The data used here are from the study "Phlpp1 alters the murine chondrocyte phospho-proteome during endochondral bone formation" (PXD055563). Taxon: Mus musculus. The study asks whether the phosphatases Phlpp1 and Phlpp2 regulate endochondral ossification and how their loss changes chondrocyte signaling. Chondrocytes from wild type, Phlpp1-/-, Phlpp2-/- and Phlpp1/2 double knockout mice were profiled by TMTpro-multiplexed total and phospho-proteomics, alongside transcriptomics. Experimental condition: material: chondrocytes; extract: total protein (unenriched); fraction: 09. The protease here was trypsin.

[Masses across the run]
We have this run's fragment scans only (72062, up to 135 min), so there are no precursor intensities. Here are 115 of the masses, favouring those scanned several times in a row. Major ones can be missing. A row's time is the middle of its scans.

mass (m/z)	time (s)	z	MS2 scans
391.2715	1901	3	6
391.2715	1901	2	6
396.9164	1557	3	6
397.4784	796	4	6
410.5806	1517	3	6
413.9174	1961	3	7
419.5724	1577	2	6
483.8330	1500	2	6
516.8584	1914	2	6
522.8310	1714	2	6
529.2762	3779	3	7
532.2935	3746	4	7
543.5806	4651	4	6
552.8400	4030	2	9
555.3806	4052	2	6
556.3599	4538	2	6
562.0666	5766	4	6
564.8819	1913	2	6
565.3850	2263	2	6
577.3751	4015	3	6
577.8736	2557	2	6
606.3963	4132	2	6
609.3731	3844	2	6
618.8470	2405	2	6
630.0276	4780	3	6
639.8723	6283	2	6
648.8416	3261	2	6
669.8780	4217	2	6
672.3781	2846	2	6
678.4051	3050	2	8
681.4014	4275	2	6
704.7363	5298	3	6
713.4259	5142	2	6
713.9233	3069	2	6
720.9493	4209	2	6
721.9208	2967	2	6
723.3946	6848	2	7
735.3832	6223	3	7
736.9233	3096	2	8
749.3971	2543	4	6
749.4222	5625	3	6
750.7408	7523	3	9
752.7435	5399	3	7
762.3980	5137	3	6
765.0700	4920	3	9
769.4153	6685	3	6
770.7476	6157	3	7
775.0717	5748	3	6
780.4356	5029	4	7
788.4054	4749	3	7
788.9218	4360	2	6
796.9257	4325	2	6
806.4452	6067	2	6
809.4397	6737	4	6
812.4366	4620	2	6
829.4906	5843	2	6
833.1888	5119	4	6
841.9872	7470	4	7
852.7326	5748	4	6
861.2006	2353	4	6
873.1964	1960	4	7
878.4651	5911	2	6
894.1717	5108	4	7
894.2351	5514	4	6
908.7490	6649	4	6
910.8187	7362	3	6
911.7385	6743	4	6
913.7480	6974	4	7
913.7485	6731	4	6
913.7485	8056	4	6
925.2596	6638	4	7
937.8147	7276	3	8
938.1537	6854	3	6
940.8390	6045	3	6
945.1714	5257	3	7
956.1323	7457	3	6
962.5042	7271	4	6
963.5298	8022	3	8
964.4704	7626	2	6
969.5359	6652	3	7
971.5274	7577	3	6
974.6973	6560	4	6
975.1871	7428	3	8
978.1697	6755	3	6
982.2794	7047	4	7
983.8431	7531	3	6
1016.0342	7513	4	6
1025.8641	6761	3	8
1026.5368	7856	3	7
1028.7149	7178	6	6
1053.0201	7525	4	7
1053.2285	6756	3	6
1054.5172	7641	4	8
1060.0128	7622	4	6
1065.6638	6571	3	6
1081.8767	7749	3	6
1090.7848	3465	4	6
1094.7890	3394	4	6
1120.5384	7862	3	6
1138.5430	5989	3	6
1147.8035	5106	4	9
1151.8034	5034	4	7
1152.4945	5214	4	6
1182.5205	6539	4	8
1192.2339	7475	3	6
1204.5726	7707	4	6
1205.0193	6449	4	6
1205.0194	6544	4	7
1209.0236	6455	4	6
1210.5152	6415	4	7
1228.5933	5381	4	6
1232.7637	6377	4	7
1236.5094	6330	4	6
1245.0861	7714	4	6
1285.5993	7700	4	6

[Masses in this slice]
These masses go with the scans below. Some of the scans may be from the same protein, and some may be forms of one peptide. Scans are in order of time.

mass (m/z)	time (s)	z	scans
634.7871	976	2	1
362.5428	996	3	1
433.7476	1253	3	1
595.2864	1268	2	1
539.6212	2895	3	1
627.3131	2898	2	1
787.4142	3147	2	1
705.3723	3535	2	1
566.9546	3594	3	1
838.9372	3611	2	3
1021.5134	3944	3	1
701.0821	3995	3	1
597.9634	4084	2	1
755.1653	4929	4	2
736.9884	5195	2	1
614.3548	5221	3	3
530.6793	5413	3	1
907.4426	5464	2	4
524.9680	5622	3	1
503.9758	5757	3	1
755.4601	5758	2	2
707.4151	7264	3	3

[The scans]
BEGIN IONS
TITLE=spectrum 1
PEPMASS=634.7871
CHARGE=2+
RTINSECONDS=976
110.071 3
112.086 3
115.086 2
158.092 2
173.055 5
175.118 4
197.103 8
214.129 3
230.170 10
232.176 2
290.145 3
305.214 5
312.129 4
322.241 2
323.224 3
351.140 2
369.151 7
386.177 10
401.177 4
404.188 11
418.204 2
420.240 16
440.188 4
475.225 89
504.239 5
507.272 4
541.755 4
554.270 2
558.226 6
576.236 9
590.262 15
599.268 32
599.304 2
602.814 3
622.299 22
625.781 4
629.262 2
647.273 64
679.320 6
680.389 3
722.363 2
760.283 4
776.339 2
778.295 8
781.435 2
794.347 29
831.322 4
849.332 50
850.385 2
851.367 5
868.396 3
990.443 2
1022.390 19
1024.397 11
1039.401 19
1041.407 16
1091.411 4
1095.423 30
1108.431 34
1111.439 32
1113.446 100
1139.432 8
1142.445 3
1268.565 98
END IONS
Putative IDs: {"[TMTpro]-DSDGDGRGDA": "99%"}
Peak identities:
112.086: imm(R-NH3)
305.214: intact tag
386.177: int GDGR
401.177: y4-NH3
418.204: y4
420.240: b1
475.225: y5
504.239: b7++
507.272: b2
622.299: b3
625.781: p-H2O++
629.262: y7-H2O
647.273: y7
679.320: b4
776.339: b5-H2O
794.347: b5
831.322: y9-H2O
849.332: y9
851.367: b6
990.443: b7-NH3
1268.565: p

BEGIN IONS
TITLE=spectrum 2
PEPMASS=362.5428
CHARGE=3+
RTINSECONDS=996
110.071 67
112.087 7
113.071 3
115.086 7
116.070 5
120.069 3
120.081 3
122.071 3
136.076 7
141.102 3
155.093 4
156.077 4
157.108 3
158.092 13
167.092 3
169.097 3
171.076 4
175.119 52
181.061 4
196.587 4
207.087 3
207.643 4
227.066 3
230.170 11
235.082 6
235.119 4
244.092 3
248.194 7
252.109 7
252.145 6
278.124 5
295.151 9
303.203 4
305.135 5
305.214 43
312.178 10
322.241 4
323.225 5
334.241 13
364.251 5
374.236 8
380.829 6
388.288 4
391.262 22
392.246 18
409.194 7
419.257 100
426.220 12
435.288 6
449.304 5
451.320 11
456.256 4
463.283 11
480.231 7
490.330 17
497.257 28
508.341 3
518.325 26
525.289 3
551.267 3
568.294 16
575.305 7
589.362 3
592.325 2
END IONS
Putative IDs: {"[TMTpro]-NVAANHR": "99%"}
Peak identities:
110.071: imm(H)
112.087: imm(R-NH3)
157.108: y1-H2O
158.092: y1-NH3
175.119: y1
252.109: int NH
295.151: y2-NH3
305.214: intact tag
312.178: y2
391.262: a1
409.194: y3-NH3
419.257: b1
426.220: y3
456.256: b6++
480.231: y4-NH3
490.330: a2
497.257: y4
518.325: b2
551.267: y5-NH3
568.294: y5
589.362: b3

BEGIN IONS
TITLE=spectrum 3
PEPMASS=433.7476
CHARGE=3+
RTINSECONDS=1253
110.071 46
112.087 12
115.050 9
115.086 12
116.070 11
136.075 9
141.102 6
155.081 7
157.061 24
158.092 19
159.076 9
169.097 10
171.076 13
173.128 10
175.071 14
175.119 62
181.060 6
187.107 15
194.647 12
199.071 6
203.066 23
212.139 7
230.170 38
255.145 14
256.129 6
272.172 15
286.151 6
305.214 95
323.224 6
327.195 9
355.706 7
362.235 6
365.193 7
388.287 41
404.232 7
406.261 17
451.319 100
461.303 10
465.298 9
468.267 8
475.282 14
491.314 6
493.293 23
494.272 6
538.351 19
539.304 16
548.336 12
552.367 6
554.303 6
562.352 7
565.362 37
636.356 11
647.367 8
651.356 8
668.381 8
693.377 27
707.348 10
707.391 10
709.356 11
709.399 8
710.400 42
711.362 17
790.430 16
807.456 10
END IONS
Putative IDs: unassigned

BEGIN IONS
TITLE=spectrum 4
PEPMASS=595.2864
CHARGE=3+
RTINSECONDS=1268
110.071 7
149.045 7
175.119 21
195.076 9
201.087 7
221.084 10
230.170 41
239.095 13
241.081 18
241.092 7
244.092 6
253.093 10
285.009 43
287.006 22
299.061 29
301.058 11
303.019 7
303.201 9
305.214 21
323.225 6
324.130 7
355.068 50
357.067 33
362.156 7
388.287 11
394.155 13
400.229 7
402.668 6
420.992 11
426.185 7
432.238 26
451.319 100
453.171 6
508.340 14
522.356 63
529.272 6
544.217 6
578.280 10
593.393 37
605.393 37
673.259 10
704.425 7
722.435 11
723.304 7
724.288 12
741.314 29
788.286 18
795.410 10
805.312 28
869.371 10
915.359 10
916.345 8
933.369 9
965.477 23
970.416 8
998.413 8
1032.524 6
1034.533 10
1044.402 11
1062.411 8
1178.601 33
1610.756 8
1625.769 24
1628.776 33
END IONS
Putative IDs: {"QM[Oxidation]REEDQEEAAK[TMTpro]": "99%"}
Peak identities:
305.214: intact tag
394.155: b6-H2O++
451.319: y1
522.356: y2
544.217: b4-NH3
593.393: y3
673.259: b5-NH3
704.425: y4-H2O
722.435: y4
741.314: b6-CH4SO
788.286: b6-NH3
805.312: b6
869.371: b7-CH4SO
915.359: b7-H2O
916.345: b7-NH3
933.369: b7
998.413: b8-CH4SO
1044.402: b8-H2O
1062.411: b8

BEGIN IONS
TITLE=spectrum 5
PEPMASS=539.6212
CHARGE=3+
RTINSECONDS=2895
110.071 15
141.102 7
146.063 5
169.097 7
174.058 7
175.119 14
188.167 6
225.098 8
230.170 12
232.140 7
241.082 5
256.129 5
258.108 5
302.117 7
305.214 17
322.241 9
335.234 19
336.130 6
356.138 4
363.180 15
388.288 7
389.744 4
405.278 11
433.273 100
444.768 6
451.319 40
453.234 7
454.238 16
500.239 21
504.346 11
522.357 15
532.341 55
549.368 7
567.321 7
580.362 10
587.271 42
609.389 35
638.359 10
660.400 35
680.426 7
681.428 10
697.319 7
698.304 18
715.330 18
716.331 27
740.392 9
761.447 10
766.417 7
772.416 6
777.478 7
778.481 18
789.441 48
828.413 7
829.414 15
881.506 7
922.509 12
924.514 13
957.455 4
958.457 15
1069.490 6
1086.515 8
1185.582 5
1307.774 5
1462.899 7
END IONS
Putative IDs: {"[TMTpro]-QVQEIQSHMGR": "99%"}
Peak identities:
110.071: imm(H)
175.119: y1
225.098: int SH
232.140: y2
258.108: int QE
305.214: intact tag
356.138: int SHM
363.180: y3
405.278: a1
433.273: b1
500.239: y4
504.346: a2
532.341: b2
587.271: y5
660.400: b3
697.319: y6-H2O
698.304: y6-NH3
715.330: y6
761.447: a4
772.416: b4-NH3
789.441: b4
828.413: y7
957.455: y8

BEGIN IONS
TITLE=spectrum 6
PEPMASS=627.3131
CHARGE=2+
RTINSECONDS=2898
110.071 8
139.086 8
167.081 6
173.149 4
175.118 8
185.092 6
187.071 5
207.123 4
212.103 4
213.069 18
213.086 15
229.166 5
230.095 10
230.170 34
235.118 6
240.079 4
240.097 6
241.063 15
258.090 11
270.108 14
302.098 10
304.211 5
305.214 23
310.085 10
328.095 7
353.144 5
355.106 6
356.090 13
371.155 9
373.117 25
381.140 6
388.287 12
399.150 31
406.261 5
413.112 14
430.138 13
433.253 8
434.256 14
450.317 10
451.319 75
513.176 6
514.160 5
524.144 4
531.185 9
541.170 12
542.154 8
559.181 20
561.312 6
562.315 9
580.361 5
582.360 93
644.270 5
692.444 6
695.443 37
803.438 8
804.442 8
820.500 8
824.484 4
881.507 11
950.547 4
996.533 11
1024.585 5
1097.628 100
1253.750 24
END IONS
Putative IDs: {"C[Carbamidomethyl]PDGEIMK[TMTpro]": "99%"}
Peak identities:
230.095: a2
240.079: b2-H2O
258.090: b2
270.108: int PDG
302.098: int DGE
305.214: intact tag
355.106: b3-H2O
373.117: b3
399.150: int PDGE
430.138: b4
451.319: y1
531.185: a5
541.170: b5-H2O
559.181: b5
582.360: y2
695.443: y3
824.484: y4
881.507: y5
996.533: y6

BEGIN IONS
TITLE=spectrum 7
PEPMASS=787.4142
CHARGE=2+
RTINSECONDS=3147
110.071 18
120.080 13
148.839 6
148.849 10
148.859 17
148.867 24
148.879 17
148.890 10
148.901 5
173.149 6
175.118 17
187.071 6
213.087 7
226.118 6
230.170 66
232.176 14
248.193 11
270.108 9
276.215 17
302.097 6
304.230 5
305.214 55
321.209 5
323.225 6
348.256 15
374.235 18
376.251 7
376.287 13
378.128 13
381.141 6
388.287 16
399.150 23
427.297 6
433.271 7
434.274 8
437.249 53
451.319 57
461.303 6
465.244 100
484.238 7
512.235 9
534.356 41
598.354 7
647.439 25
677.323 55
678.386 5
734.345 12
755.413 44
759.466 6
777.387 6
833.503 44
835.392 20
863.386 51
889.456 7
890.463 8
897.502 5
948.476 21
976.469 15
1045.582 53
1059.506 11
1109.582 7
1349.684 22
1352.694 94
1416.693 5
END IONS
Putative IDs: {"[TMTpro]-C[Carbamidomethyl]PDGEIM[Oxidation]K[TMTpro]": "99%"}
Peak identities:
270.108: int PDG
302.097: int DGE
305.214: intact tag
399.150: int PDGE
437.249: a1
451.319: y1
465.244: b1
512.235: int PDGEI
534.356: y2-CH4SO
598.354: y2
647.439: y3-CH4SO
677.323: b3
734.345: b4
755.413: p-CH4SO++
833.503: y5-CH4SO
835.392: a5
863.386: b5
897.502: y5
948.476: a6
976.469: b6
1045.582: y7-CH4SO
1059.506: b7-CH4SO
1109.582: y7

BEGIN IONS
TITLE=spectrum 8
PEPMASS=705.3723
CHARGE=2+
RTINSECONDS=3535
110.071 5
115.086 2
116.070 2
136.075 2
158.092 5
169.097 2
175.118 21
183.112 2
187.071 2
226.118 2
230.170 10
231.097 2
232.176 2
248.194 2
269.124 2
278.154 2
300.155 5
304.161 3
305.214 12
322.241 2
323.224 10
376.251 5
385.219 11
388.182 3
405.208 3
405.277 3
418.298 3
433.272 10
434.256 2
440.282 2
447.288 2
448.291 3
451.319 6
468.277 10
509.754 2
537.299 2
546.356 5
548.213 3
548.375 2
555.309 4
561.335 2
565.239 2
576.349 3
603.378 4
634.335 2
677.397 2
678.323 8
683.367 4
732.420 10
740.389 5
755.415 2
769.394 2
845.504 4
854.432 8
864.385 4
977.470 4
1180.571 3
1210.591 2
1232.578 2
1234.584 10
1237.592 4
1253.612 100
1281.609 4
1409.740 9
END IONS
Putative IDs: {"[TMTpro]-QLGELC[Carbamidomethyl]TER": "99%"}
Peak identities:
158.092: y1-NH3
175.118: y1
300.155: int LGE
304.161: y2
305.214: intact tag
388.182: y3-NH3
405.208: y3
405.277: a1
433.272: b1
546.356: b2
548.213: y4-NH3
565.239: y4
603.378: b3
678.323: y5
732.420: b4
845.504: b5
864.385: y7
977.470: y8
1409.740: p

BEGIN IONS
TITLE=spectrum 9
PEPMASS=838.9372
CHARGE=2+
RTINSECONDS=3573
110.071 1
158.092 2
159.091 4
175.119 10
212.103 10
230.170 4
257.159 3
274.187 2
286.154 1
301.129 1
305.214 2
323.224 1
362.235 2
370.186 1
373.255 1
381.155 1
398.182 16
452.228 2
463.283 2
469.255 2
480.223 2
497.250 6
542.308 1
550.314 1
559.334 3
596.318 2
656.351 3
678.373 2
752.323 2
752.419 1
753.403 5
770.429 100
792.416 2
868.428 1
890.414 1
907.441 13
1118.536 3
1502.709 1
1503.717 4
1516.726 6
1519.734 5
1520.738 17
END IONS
Putative IDs: {"[TMTpro]-GTSQNDPNWVVR": "99%"}
Peak identities:
158.092: y1-NH3
159.091: imm(W)
175.119: y1
212.103: int PN
257.159: y2-NH3
274.187: y2
286.154: int WV
301.129: int NW
305.214: intact tag
362.235: b1
373.255: y3
398.182: int PNW
463.283: b2
497.250: int PNWV
542.308: y4-NH3
550.314: b3
559.334: y4
596.318: int PNWVV
656.351: y5-NH3
678.373: b4
753.403: y6-NH3
770.429: y6
792.416: b5
868.428: y7-NH3
890.414: b6-NH3
907.441: b6
1118.536: b8

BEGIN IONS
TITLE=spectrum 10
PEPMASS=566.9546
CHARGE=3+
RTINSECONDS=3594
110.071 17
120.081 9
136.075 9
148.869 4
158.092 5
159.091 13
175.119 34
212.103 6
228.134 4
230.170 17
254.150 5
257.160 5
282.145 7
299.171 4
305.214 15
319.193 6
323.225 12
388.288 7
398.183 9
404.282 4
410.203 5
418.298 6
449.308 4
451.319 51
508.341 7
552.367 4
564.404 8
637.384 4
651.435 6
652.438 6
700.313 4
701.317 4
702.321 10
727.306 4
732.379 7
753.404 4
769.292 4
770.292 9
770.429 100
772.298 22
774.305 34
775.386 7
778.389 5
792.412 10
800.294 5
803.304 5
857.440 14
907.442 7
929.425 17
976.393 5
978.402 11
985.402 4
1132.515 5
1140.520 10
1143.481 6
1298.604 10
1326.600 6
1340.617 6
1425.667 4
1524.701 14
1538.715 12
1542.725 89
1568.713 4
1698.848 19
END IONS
Relative to scan 9, the neutral mass is about 21.98 Da heavier. Shared peaks include scan 9's b5, y1 and y6. Moved by the same mass: that scan's b6 to 929.425, b8 to 1140.520.
Putative IDs: {"[TMTpro]-GTSQNDPNWVVR, carrying a sodium ion in place of a proton (+21.982 Da) at an undetermined site": "90%"}
Peak identities:
158.092: y1-NH3
159.091: imm(W)
175.119: y1
257.160: y2-NH3
305.214: intact tag
398.183: int PNW
753.404: y6-NH3
770.429: y6
775.386: b5-NH3
792.412: b5
907.442: y7
929.425: b6
1132.515: y9-NH3
1140.520: b8
1298.604: a9
1326.600: b9
1425.667: b10
1698.848: p

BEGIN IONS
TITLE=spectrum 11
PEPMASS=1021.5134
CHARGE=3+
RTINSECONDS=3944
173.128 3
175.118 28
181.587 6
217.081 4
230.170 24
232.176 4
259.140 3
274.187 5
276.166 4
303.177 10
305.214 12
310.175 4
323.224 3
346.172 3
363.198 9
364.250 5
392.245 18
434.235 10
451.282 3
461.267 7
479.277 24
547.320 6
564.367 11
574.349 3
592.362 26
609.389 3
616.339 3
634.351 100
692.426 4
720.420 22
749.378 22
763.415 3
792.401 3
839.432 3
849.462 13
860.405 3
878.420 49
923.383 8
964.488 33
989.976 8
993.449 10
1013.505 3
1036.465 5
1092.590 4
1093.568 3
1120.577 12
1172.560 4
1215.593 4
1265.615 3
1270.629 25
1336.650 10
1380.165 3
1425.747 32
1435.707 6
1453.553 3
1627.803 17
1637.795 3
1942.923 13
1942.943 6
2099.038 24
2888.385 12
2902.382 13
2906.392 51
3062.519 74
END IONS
Putative IDs: {"[TMTpro]-SSIQEDGVSEVSDK[TMTpro]DEDSLASTR": "99%"}
Peak identities:
175.118: y1
217.081: int SE
259.140: y2-NH3
276.166: y2
305.214: intact tag
346.172: y3-NH3
363.198: y3
364.250: a1
392.245: b1
434.235: y4
451.282: a2
461.267: b2-H2O
479.277: b2
547.320: y5
564.367: a3
574.349: b3-H2O
592.362: b3
616.339: y6-H2O
634.351: y6
692.426: a4
720.420: b4
749.378: y7
792.401: int DK[TMTpro]DE
849.462: b5
860.405: y8-H2O
878.420: y8
964.488: b6
993.449: y9
1092.590: a8
1120.577: b8
1336.650: b10
1425.747: y10
1627.803: y12
1942.943: y15
2099.038: y17
2888.385: b22
3062.519: p

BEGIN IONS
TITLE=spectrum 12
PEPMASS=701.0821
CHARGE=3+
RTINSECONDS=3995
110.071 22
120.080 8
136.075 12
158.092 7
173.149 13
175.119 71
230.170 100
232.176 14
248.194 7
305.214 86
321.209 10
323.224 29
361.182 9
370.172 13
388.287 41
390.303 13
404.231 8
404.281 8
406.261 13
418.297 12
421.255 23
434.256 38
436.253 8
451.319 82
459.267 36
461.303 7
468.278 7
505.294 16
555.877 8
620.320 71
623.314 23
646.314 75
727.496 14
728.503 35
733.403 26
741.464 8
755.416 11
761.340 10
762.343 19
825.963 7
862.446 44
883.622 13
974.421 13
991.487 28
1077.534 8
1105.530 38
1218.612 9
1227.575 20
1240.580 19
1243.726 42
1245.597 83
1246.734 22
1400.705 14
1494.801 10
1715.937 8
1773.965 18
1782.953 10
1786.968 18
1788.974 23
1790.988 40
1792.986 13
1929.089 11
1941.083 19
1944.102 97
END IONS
Putative IDs: {"[TMTpro]-EADLEENIK[TMTpro]K[TMTpro]": "99%"}
Peak identities:
305.214: intact tag
406.261: a1
434.256: b1
451.319: y1
505.294: b2
555.877: y4++
620.320: b3
733.403: b4
741.464: y7++
825.963: b9++
862.446: b5
883.622: y2
991.487: b6
1077.534: a7
1105.530: b7
1218.612: b8

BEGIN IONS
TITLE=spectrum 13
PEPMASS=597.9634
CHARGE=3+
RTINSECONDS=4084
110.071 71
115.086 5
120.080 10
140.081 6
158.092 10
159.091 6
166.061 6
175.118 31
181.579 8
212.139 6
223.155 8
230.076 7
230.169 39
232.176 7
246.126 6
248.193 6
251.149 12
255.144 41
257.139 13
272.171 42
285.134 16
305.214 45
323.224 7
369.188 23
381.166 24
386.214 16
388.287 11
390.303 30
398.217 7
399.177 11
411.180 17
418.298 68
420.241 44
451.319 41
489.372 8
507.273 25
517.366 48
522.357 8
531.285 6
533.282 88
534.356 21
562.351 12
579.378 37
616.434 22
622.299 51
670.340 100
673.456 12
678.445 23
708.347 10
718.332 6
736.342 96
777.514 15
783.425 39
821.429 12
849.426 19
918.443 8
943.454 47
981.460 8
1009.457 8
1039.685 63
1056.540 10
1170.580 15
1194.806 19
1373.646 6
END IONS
Putative IDs: {"[TMTpro]-DSN[Deamidated]NLC[Carbamidomethyl]LHFNPR": "99%"}
Peak identities:
110.071: imm(H)
120.080: imm(F)
158.092: y1-NH3
175.118: y1
223.155: int LH-CO
230.076: int N[Deamidated]N
251.149: int LH
255.144: y2-NH3
257.139: int HF-CO
272.171: y2
285.134: int HF
305.214: intact tag
369.188: y3-NH3
386.214: y3
398.217: int LHF
399.177: int HFN
411.180: int C[Carbamidomethyl]LH
420.241: b1
507.273: b2
533.282: y4
622.299: b3
670.340: y5
708.347: a4
718.332: b4-H2O
736.342: b4
783.425: y6
821.429: a5
849.426: b5
943.454: y7
981.460: a6
1009.457: b6
1056.540: y8
1170.580: y9

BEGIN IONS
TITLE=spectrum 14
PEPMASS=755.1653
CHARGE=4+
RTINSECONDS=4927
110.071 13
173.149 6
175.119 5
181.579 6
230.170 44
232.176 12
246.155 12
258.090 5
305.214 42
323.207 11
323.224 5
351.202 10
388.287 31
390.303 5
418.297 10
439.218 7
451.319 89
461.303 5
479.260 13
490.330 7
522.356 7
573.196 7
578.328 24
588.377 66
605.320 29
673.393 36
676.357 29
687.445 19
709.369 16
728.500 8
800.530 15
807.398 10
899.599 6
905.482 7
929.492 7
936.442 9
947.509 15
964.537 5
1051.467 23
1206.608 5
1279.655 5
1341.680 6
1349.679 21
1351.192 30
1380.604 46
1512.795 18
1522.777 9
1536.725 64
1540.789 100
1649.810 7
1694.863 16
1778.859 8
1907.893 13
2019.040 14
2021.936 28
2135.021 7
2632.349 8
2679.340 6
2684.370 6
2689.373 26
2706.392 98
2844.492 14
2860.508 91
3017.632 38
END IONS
Compared with scan 12, this peptide measures about 916.41 Da heavier. Recurring here: that scan's y1. Shifted by that mass: scan 12's b3 to 1536.725 (b10 here), b4 to 1649.810 (b11 here), b5 to 1778.859 (b12 here), b6 to 1907.893 (b13 here), b7 to 2021.936 (b14 here).
Putative IDs: {"[TMTpro]-LC[Carbamidomethyl]MVRPC[Carbamidomethyl]EADLEENIK[TMTpro]K[TMTpro]": "99%"}
Peak identities:
305.214: intact tag
390.303: a1
418.297: b1
451.319: y1
573.196: int PC[Carbamidomethyl]EAD
578.328: b2
709.369: b3
947.509: b5-NH3
964.537: b5
1536.725: b10
1649.810: b11
1778.859: b12
1907.893: b13
2021.936: b14
2135.021: b15
3017.632: p

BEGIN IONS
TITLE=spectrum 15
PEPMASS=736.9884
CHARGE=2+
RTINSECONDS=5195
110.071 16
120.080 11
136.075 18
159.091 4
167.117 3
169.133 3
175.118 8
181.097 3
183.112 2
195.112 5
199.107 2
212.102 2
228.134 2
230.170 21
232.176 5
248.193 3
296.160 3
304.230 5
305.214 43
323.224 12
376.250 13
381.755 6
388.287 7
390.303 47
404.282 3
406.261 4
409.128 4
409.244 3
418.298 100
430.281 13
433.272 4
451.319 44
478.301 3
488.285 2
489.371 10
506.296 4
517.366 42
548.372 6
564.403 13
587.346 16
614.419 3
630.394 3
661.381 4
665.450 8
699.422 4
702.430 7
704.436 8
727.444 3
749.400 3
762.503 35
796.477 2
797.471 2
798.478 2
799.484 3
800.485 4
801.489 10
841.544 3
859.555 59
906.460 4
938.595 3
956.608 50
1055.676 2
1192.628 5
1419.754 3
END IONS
Putative IDs: {"[TMTpro]-IVPPPTLK[TMTpro]": "99%"}
Peak identities:
167.117: int PP-CO
181.097: int PT-H2O
195.112: int PP
199.107: int PT
296.160: int PPT
305.214: intact tag
381.755: y4++
390.303: a1
409.244: int PPTL
418.298: b1
430.281: y5++
451.319: y1
489.371: a2
506.296: int PPPTL
517.366: b2
564.403: y2
614.419: b3
665.450: y3
762.503: y4
841.544: y5-H2O
859.555: y5
938.595: y6-H2O
956.608: y6
1055.676: y7

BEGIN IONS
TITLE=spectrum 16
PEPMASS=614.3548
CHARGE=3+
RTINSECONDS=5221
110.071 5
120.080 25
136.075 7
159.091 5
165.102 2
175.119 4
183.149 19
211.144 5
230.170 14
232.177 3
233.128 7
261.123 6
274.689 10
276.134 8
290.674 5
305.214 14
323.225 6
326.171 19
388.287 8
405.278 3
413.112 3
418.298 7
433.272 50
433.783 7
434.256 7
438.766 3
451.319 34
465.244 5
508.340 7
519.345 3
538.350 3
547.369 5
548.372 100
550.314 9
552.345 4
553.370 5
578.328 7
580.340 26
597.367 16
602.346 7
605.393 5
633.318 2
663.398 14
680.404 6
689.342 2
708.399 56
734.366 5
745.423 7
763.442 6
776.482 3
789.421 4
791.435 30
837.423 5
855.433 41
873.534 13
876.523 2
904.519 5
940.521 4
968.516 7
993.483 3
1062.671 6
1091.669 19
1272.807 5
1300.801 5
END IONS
Putative IDs: {"[TMTpro]-QFQM[Oxidation]IPLDPK[TMTpro]": "99%"}
Peak identities:
120.080: imm(F)
183.149: int IP-CO
211.144: int IP
274.689: y2++
276.134: int FQ
305.214: intact tag
326.171: int PLD
405.278: a1
433.272: b1
451.319: y1
548.372: y2
552.345: a2
580.340: b2
663.398: y3
680.404: a3
708.399: b3
776.482: y4
791.435: b4-CH4SO
837.423: b4-H2O
855.433: b4
873.534: y5
904.519: b5-CH4SO
940.521: a5
968.516: b5

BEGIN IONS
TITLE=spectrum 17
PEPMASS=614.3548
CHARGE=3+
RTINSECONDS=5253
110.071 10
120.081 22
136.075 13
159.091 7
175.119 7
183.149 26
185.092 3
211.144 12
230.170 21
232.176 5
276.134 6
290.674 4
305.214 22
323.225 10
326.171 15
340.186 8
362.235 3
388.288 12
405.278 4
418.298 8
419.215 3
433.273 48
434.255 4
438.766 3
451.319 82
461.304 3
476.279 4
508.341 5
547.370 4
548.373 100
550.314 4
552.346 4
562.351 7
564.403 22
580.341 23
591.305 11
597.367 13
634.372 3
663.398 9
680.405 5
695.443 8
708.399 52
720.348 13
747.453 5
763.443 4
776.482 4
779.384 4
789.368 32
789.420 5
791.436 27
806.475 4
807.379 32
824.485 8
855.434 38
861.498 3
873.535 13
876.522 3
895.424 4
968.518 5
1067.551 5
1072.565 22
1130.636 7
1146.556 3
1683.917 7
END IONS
Same precursor as scan 16. Recurring here: that scan's b3, b4, b5, y1, y2, y3, y4 and y5.
Putative IDs: {"[TMTpro]-QFQM[Oxidation]IPLDPK[TMTpro]": "99%"}
Peak identities:
120.081: imm(F)
183.149: int IP-CO
211.144: int IP
276.134: int FQ
305.214: intact tag
326.171: int PLD
405.278: a1
433.273: b1
451.319: y1
548.373: y2
552.346: a2
580.341: b2
663.398: y3
680.405: a3
708.399: b3
776.482: y4
791.436: b4-CH4SO
855.434: b4
873.535: y5
968.518: b5
Probably co-isolated: [TMTpro]-GNDESPIEMIK[TMTpro], charge 3, m/z 614.34; its peaks: b2 476.279, y2 564.403, b3 591.305, y3 695.443, b4 720.348, b5 807.379, y4 824.485, b8 1146.556

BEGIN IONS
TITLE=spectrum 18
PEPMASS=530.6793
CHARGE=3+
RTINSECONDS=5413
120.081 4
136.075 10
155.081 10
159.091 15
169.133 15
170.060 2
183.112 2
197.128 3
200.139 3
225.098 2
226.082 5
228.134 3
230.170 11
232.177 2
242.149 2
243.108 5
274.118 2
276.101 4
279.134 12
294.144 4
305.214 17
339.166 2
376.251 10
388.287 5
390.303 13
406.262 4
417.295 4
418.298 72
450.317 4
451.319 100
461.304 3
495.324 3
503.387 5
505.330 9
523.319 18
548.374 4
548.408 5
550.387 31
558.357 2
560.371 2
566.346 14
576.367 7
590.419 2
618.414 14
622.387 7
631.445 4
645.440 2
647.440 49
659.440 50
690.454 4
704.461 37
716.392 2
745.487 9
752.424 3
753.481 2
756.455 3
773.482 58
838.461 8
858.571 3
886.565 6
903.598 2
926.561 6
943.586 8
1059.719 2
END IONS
Putative IDs: {"[TMTpro]-LIQNLGPVK[TMTpro]": "99%"}
Peak identities:
155.081: int GP
169.133: int PV-CO
197.128: int PV
200.139: int NL-CO
228.134: int NL
242.149: int IQ
243.108: int QN
305.214: intact tag
390.303: a1
418.298: b1
451.319: y1
503.387: a2
550.387: y2
631.445: a3
647.440: y3
659.440: b3
704.461: y4
745.487: a4
756.455: b4-NH3
773.482: b4
858.571: a5
886.565: b5
926.561: b6-NH3
943.586: b6

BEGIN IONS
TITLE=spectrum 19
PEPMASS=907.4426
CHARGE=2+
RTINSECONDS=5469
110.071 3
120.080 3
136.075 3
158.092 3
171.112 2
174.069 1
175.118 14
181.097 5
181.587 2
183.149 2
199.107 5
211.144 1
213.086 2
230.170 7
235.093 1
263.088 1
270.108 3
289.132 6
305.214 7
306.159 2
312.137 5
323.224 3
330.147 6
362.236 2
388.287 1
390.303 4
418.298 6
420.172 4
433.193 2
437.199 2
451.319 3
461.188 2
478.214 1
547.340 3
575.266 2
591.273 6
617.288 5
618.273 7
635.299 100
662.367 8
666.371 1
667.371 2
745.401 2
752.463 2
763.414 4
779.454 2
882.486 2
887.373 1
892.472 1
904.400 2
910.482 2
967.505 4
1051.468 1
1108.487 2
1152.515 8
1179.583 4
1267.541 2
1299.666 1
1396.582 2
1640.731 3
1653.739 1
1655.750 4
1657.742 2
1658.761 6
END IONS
Putative IDs: {"[TMTpro]-LEDTFGPDPTMMR": "99%"}
Peak identities:
120.080: imm(F)
158.092: y1-NH3
171.112: int PT-CO
175.118: y1
181.097: int PT-H2O
199.107: int PT
213.086: int PD
235.093: int MM-CO
263.088: int MM
270.108: int GPD
289.132: y2-NH3
305.214: intact tag
306.159: y2
312.137: int PTM-H2O
330.147: int PTM
390.303: a1
418.298: b1
420.172: y3-NH3
437.199: y3
461.188: int PTMM
547.340: b2
617.288: y5-H2O
618.273: y5-NH3
635.299: y5
662.367: b3
745.401: b4-H2O
763.414: b4
882.486: a5
887.373: y8-NH3
892.472: b5-H2O
904.400: y8
910.482: b5
967.505: b6
1051.468: y9
1152.515: y10
1179.583: b8
1267.541: y11
1396.582: y12

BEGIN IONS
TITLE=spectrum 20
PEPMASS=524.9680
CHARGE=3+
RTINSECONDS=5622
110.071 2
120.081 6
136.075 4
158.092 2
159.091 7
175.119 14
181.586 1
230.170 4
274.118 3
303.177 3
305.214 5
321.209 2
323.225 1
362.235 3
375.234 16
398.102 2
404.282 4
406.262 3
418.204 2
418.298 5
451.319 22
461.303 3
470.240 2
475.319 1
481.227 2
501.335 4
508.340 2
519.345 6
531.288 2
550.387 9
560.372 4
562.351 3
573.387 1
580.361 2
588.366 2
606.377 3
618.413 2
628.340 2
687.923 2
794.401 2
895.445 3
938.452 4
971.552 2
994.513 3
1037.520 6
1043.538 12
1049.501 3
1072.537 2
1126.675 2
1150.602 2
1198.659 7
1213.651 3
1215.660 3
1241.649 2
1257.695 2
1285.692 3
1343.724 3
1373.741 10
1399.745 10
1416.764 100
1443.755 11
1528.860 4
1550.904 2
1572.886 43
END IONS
Putative IDs: {"[TMTpro]-TIVTTLQDSIR + a sodium ion in place of a proton (+21.982 Da) (site open)": "90%"}
Peak identities:
158.092: y1-NH3
175.119: y1
305.214: intact tag
375.234: y3
406.262: b1
501.335: b2-H2O
519.345: b2
618.413: b3
938.452: y8-NH3
1037.520: y9-NH3
1150.602: y10-NH3
1198.659: b8
1257.695: a9
1285.692: b9
1572.886: p

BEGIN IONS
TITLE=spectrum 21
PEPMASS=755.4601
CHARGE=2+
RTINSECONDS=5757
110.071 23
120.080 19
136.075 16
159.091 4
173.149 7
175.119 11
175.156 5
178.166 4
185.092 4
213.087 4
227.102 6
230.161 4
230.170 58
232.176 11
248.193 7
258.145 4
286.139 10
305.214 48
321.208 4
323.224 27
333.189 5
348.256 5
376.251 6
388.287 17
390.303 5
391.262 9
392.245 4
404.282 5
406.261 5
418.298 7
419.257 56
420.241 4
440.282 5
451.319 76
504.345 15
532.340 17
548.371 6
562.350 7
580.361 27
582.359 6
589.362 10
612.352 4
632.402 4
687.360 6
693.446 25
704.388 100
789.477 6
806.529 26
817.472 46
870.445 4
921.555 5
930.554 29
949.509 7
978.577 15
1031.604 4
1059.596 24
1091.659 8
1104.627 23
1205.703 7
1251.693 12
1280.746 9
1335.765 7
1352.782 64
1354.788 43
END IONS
Putative IDs: {"[TMTpro]-NLGDLLEK[TMTpro]": "99%"}
Peak identities:
286.139: int LGD
305.214: intact tag
391.262: a1
419.257: b1
451.319: y1
504.345: a2
532.340: b2
562.350: y2-H2O
580.361: y2
589.362: b3
687.360: b4-NH3
693.446: y3
704.388: b4
789.477: a5
806.529: y4
817.472: b5
921.555: y5
930.554: b6
978.577: y6
1031.604: a7
1059.596: b7
1091.659: y7

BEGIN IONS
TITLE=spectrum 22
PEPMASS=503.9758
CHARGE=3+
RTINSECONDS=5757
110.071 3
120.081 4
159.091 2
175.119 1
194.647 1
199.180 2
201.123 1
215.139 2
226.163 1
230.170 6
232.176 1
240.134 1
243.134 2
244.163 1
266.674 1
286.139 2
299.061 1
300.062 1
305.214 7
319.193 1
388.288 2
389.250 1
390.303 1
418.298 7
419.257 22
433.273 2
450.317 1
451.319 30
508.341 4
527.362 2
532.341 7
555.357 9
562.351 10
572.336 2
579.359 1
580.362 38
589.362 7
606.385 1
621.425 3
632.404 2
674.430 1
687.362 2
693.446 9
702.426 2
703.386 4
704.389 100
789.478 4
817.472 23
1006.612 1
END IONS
The same neutral mass as scan 21, in a different charge state and at about the same time. Recurring here: that scan's b1, b2, b3, b4, b5, y1, y2 and y3.
Putative IDs: {"[TMTpro]-NLGDLLEK[TMTpro]": "99%"}
Peak identities:
215.139: int LE-CO
226.163: y1++
243.134: int LE
286.139: int LGD
305.214: intact tag
419.257: b1
451.319: y1
532.341: b2
562.351: y2-H2O
572.336: b3-NH3
580.362: y2
589.362: b3
687.362: b4-NH3
693.446: y3
704.389: b4
789.478: a5
817.472: b5

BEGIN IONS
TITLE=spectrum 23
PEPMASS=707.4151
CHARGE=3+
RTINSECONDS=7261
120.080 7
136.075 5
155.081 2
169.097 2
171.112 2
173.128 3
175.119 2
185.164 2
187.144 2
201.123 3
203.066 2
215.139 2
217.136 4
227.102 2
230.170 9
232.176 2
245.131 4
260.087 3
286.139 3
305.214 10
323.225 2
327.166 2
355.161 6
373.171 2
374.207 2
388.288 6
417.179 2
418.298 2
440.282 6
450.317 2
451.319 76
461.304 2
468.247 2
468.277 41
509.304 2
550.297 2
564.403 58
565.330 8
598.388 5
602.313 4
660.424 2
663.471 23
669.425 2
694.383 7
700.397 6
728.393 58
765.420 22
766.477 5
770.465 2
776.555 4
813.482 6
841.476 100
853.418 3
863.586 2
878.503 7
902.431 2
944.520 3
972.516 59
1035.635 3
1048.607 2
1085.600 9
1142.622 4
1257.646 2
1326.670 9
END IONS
Putative IDs: {"[TMTpro]-YPYLMLGDSLVLK[TMTpro]": "99%"}
Peak identities:
136.075: imm(Y)
171.112: int LG
173.128: int SL-CO
201.123: int SL
203.066: int DS
217.136: int LM-CO
245.131: int LM
260.087: int GDS
286.139: int LGD
305.214: intact tag
373.171: int LGDS
374.207: int PYL
417.179: int MLGD
440.282: a1
451.319: y1
468.277: b1
564.403: y2
565.330: b2
663.471: y3
700.397: a3
728.393: b3
776.555: y4
813.482: a4
841.476: b4
863.586: y5
944.520: a5
972.516: b5
1035.635: y7
1085.600: b6
1142.622: b7
1257.646: b8
1326.670: b9-H2O

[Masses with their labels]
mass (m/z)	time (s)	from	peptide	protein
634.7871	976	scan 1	[TMTpro]-DSDGDGRGDA	Thbs1
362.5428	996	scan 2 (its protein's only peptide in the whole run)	[TMTpro]-NVAANHR	Pitpnm2 (rests on one peptide)
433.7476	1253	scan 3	unknown	-
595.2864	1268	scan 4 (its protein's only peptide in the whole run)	QM[Oxidation]REEDQEEAAK[TMTpro]	Rrs1 (rests on one peptide)
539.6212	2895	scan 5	[TMTpro]-QVQEIQSHMGR	Gosr2
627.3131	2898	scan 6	C[Carbamidomethyl]PDGEIMK[TMTpro]	Ccn2
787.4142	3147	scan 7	[TMTpro]-C[Carbamidomethyl]PDGEIM[Oxidation]K[TMTpro]	Ccn2
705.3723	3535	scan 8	[TMTpro]-QLGELC[Carbamidomethyl]TER	Ccn2
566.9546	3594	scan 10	[TMTpro]-GTSQNDPNWVVR with a sodium ion in place of a proton (+21.982 Da); the site is not settled	Thbs1
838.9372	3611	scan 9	[TMTpro]-GTSQNDPNWVVR	Thbs1
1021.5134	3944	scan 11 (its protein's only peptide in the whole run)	[TMTpro]-SSIQEDGVSEVSDK[TMTpro]DEDSLASTR	Trmt10c (rests on one peptide)
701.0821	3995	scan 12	[TMTpro]-EADLEENIK[TMTpro]K[TMTpro]	Ccn2
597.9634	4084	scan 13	[TMTpro]-DSN[Deamidated]NLC[Carbamidomethyl]LHFNPR	Lgals1
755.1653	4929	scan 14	[TMTpro]-LC[Carbamidomethyl]MVRPC[Carbamidomethyl]EADLEENIK[TMTpro]K[TMTpro]	Ccn2
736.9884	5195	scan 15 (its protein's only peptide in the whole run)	[TMTpro]-IVPPPTLK[TMTpro]	Tox4 (rests on one peptide)
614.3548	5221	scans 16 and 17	[TMTpro]-QFQM[Oxidation]IPLDPK[TMTpro]	a variant or close relative of Thbs1
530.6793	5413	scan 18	[TMTpro]-LIQNLGPVK[TMTpro]	Inpp1
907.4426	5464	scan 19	[TMTpro]-LEDTFGPDPTMMR	Ccn2
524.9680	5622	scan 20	[TMTpro]-TIVTTLQDSIR, carrying a sodium ion in place of a proton (+21.982 Da) at an undetermined site	Thbs1
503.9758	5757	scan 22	[TMTpro]-NLGDLLEK[TMTpro]	Poglut3
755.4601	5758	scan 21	[TMTpro]-NLGDLLEK[TMTpro]	Poglut3
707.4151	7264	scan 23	[TMTpro]-YPYLMLGDSLVLK[TMTpro]	Poglut3

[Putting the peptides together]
- Scans 1, 9, 10, 16, 17 and 20: 4 peptides of Thrombospondin-1 (Thbs1, P35441) or of its close relatives.
- Scans 6, 7, 8, 12, 14 and 19: 5 peptides of CCN family member 2 (Ccn2, P29268). These scans cover residues 62-70, 183-195, 235-251 and 306-313 of its 348 residues.
- Scans 21, 22 and 23: 2 peptides of Protein O-glucosyltransferase 3 (Poglut3, G5E897). These scans cover residues 378-390 and 415-422 of its 503 residues.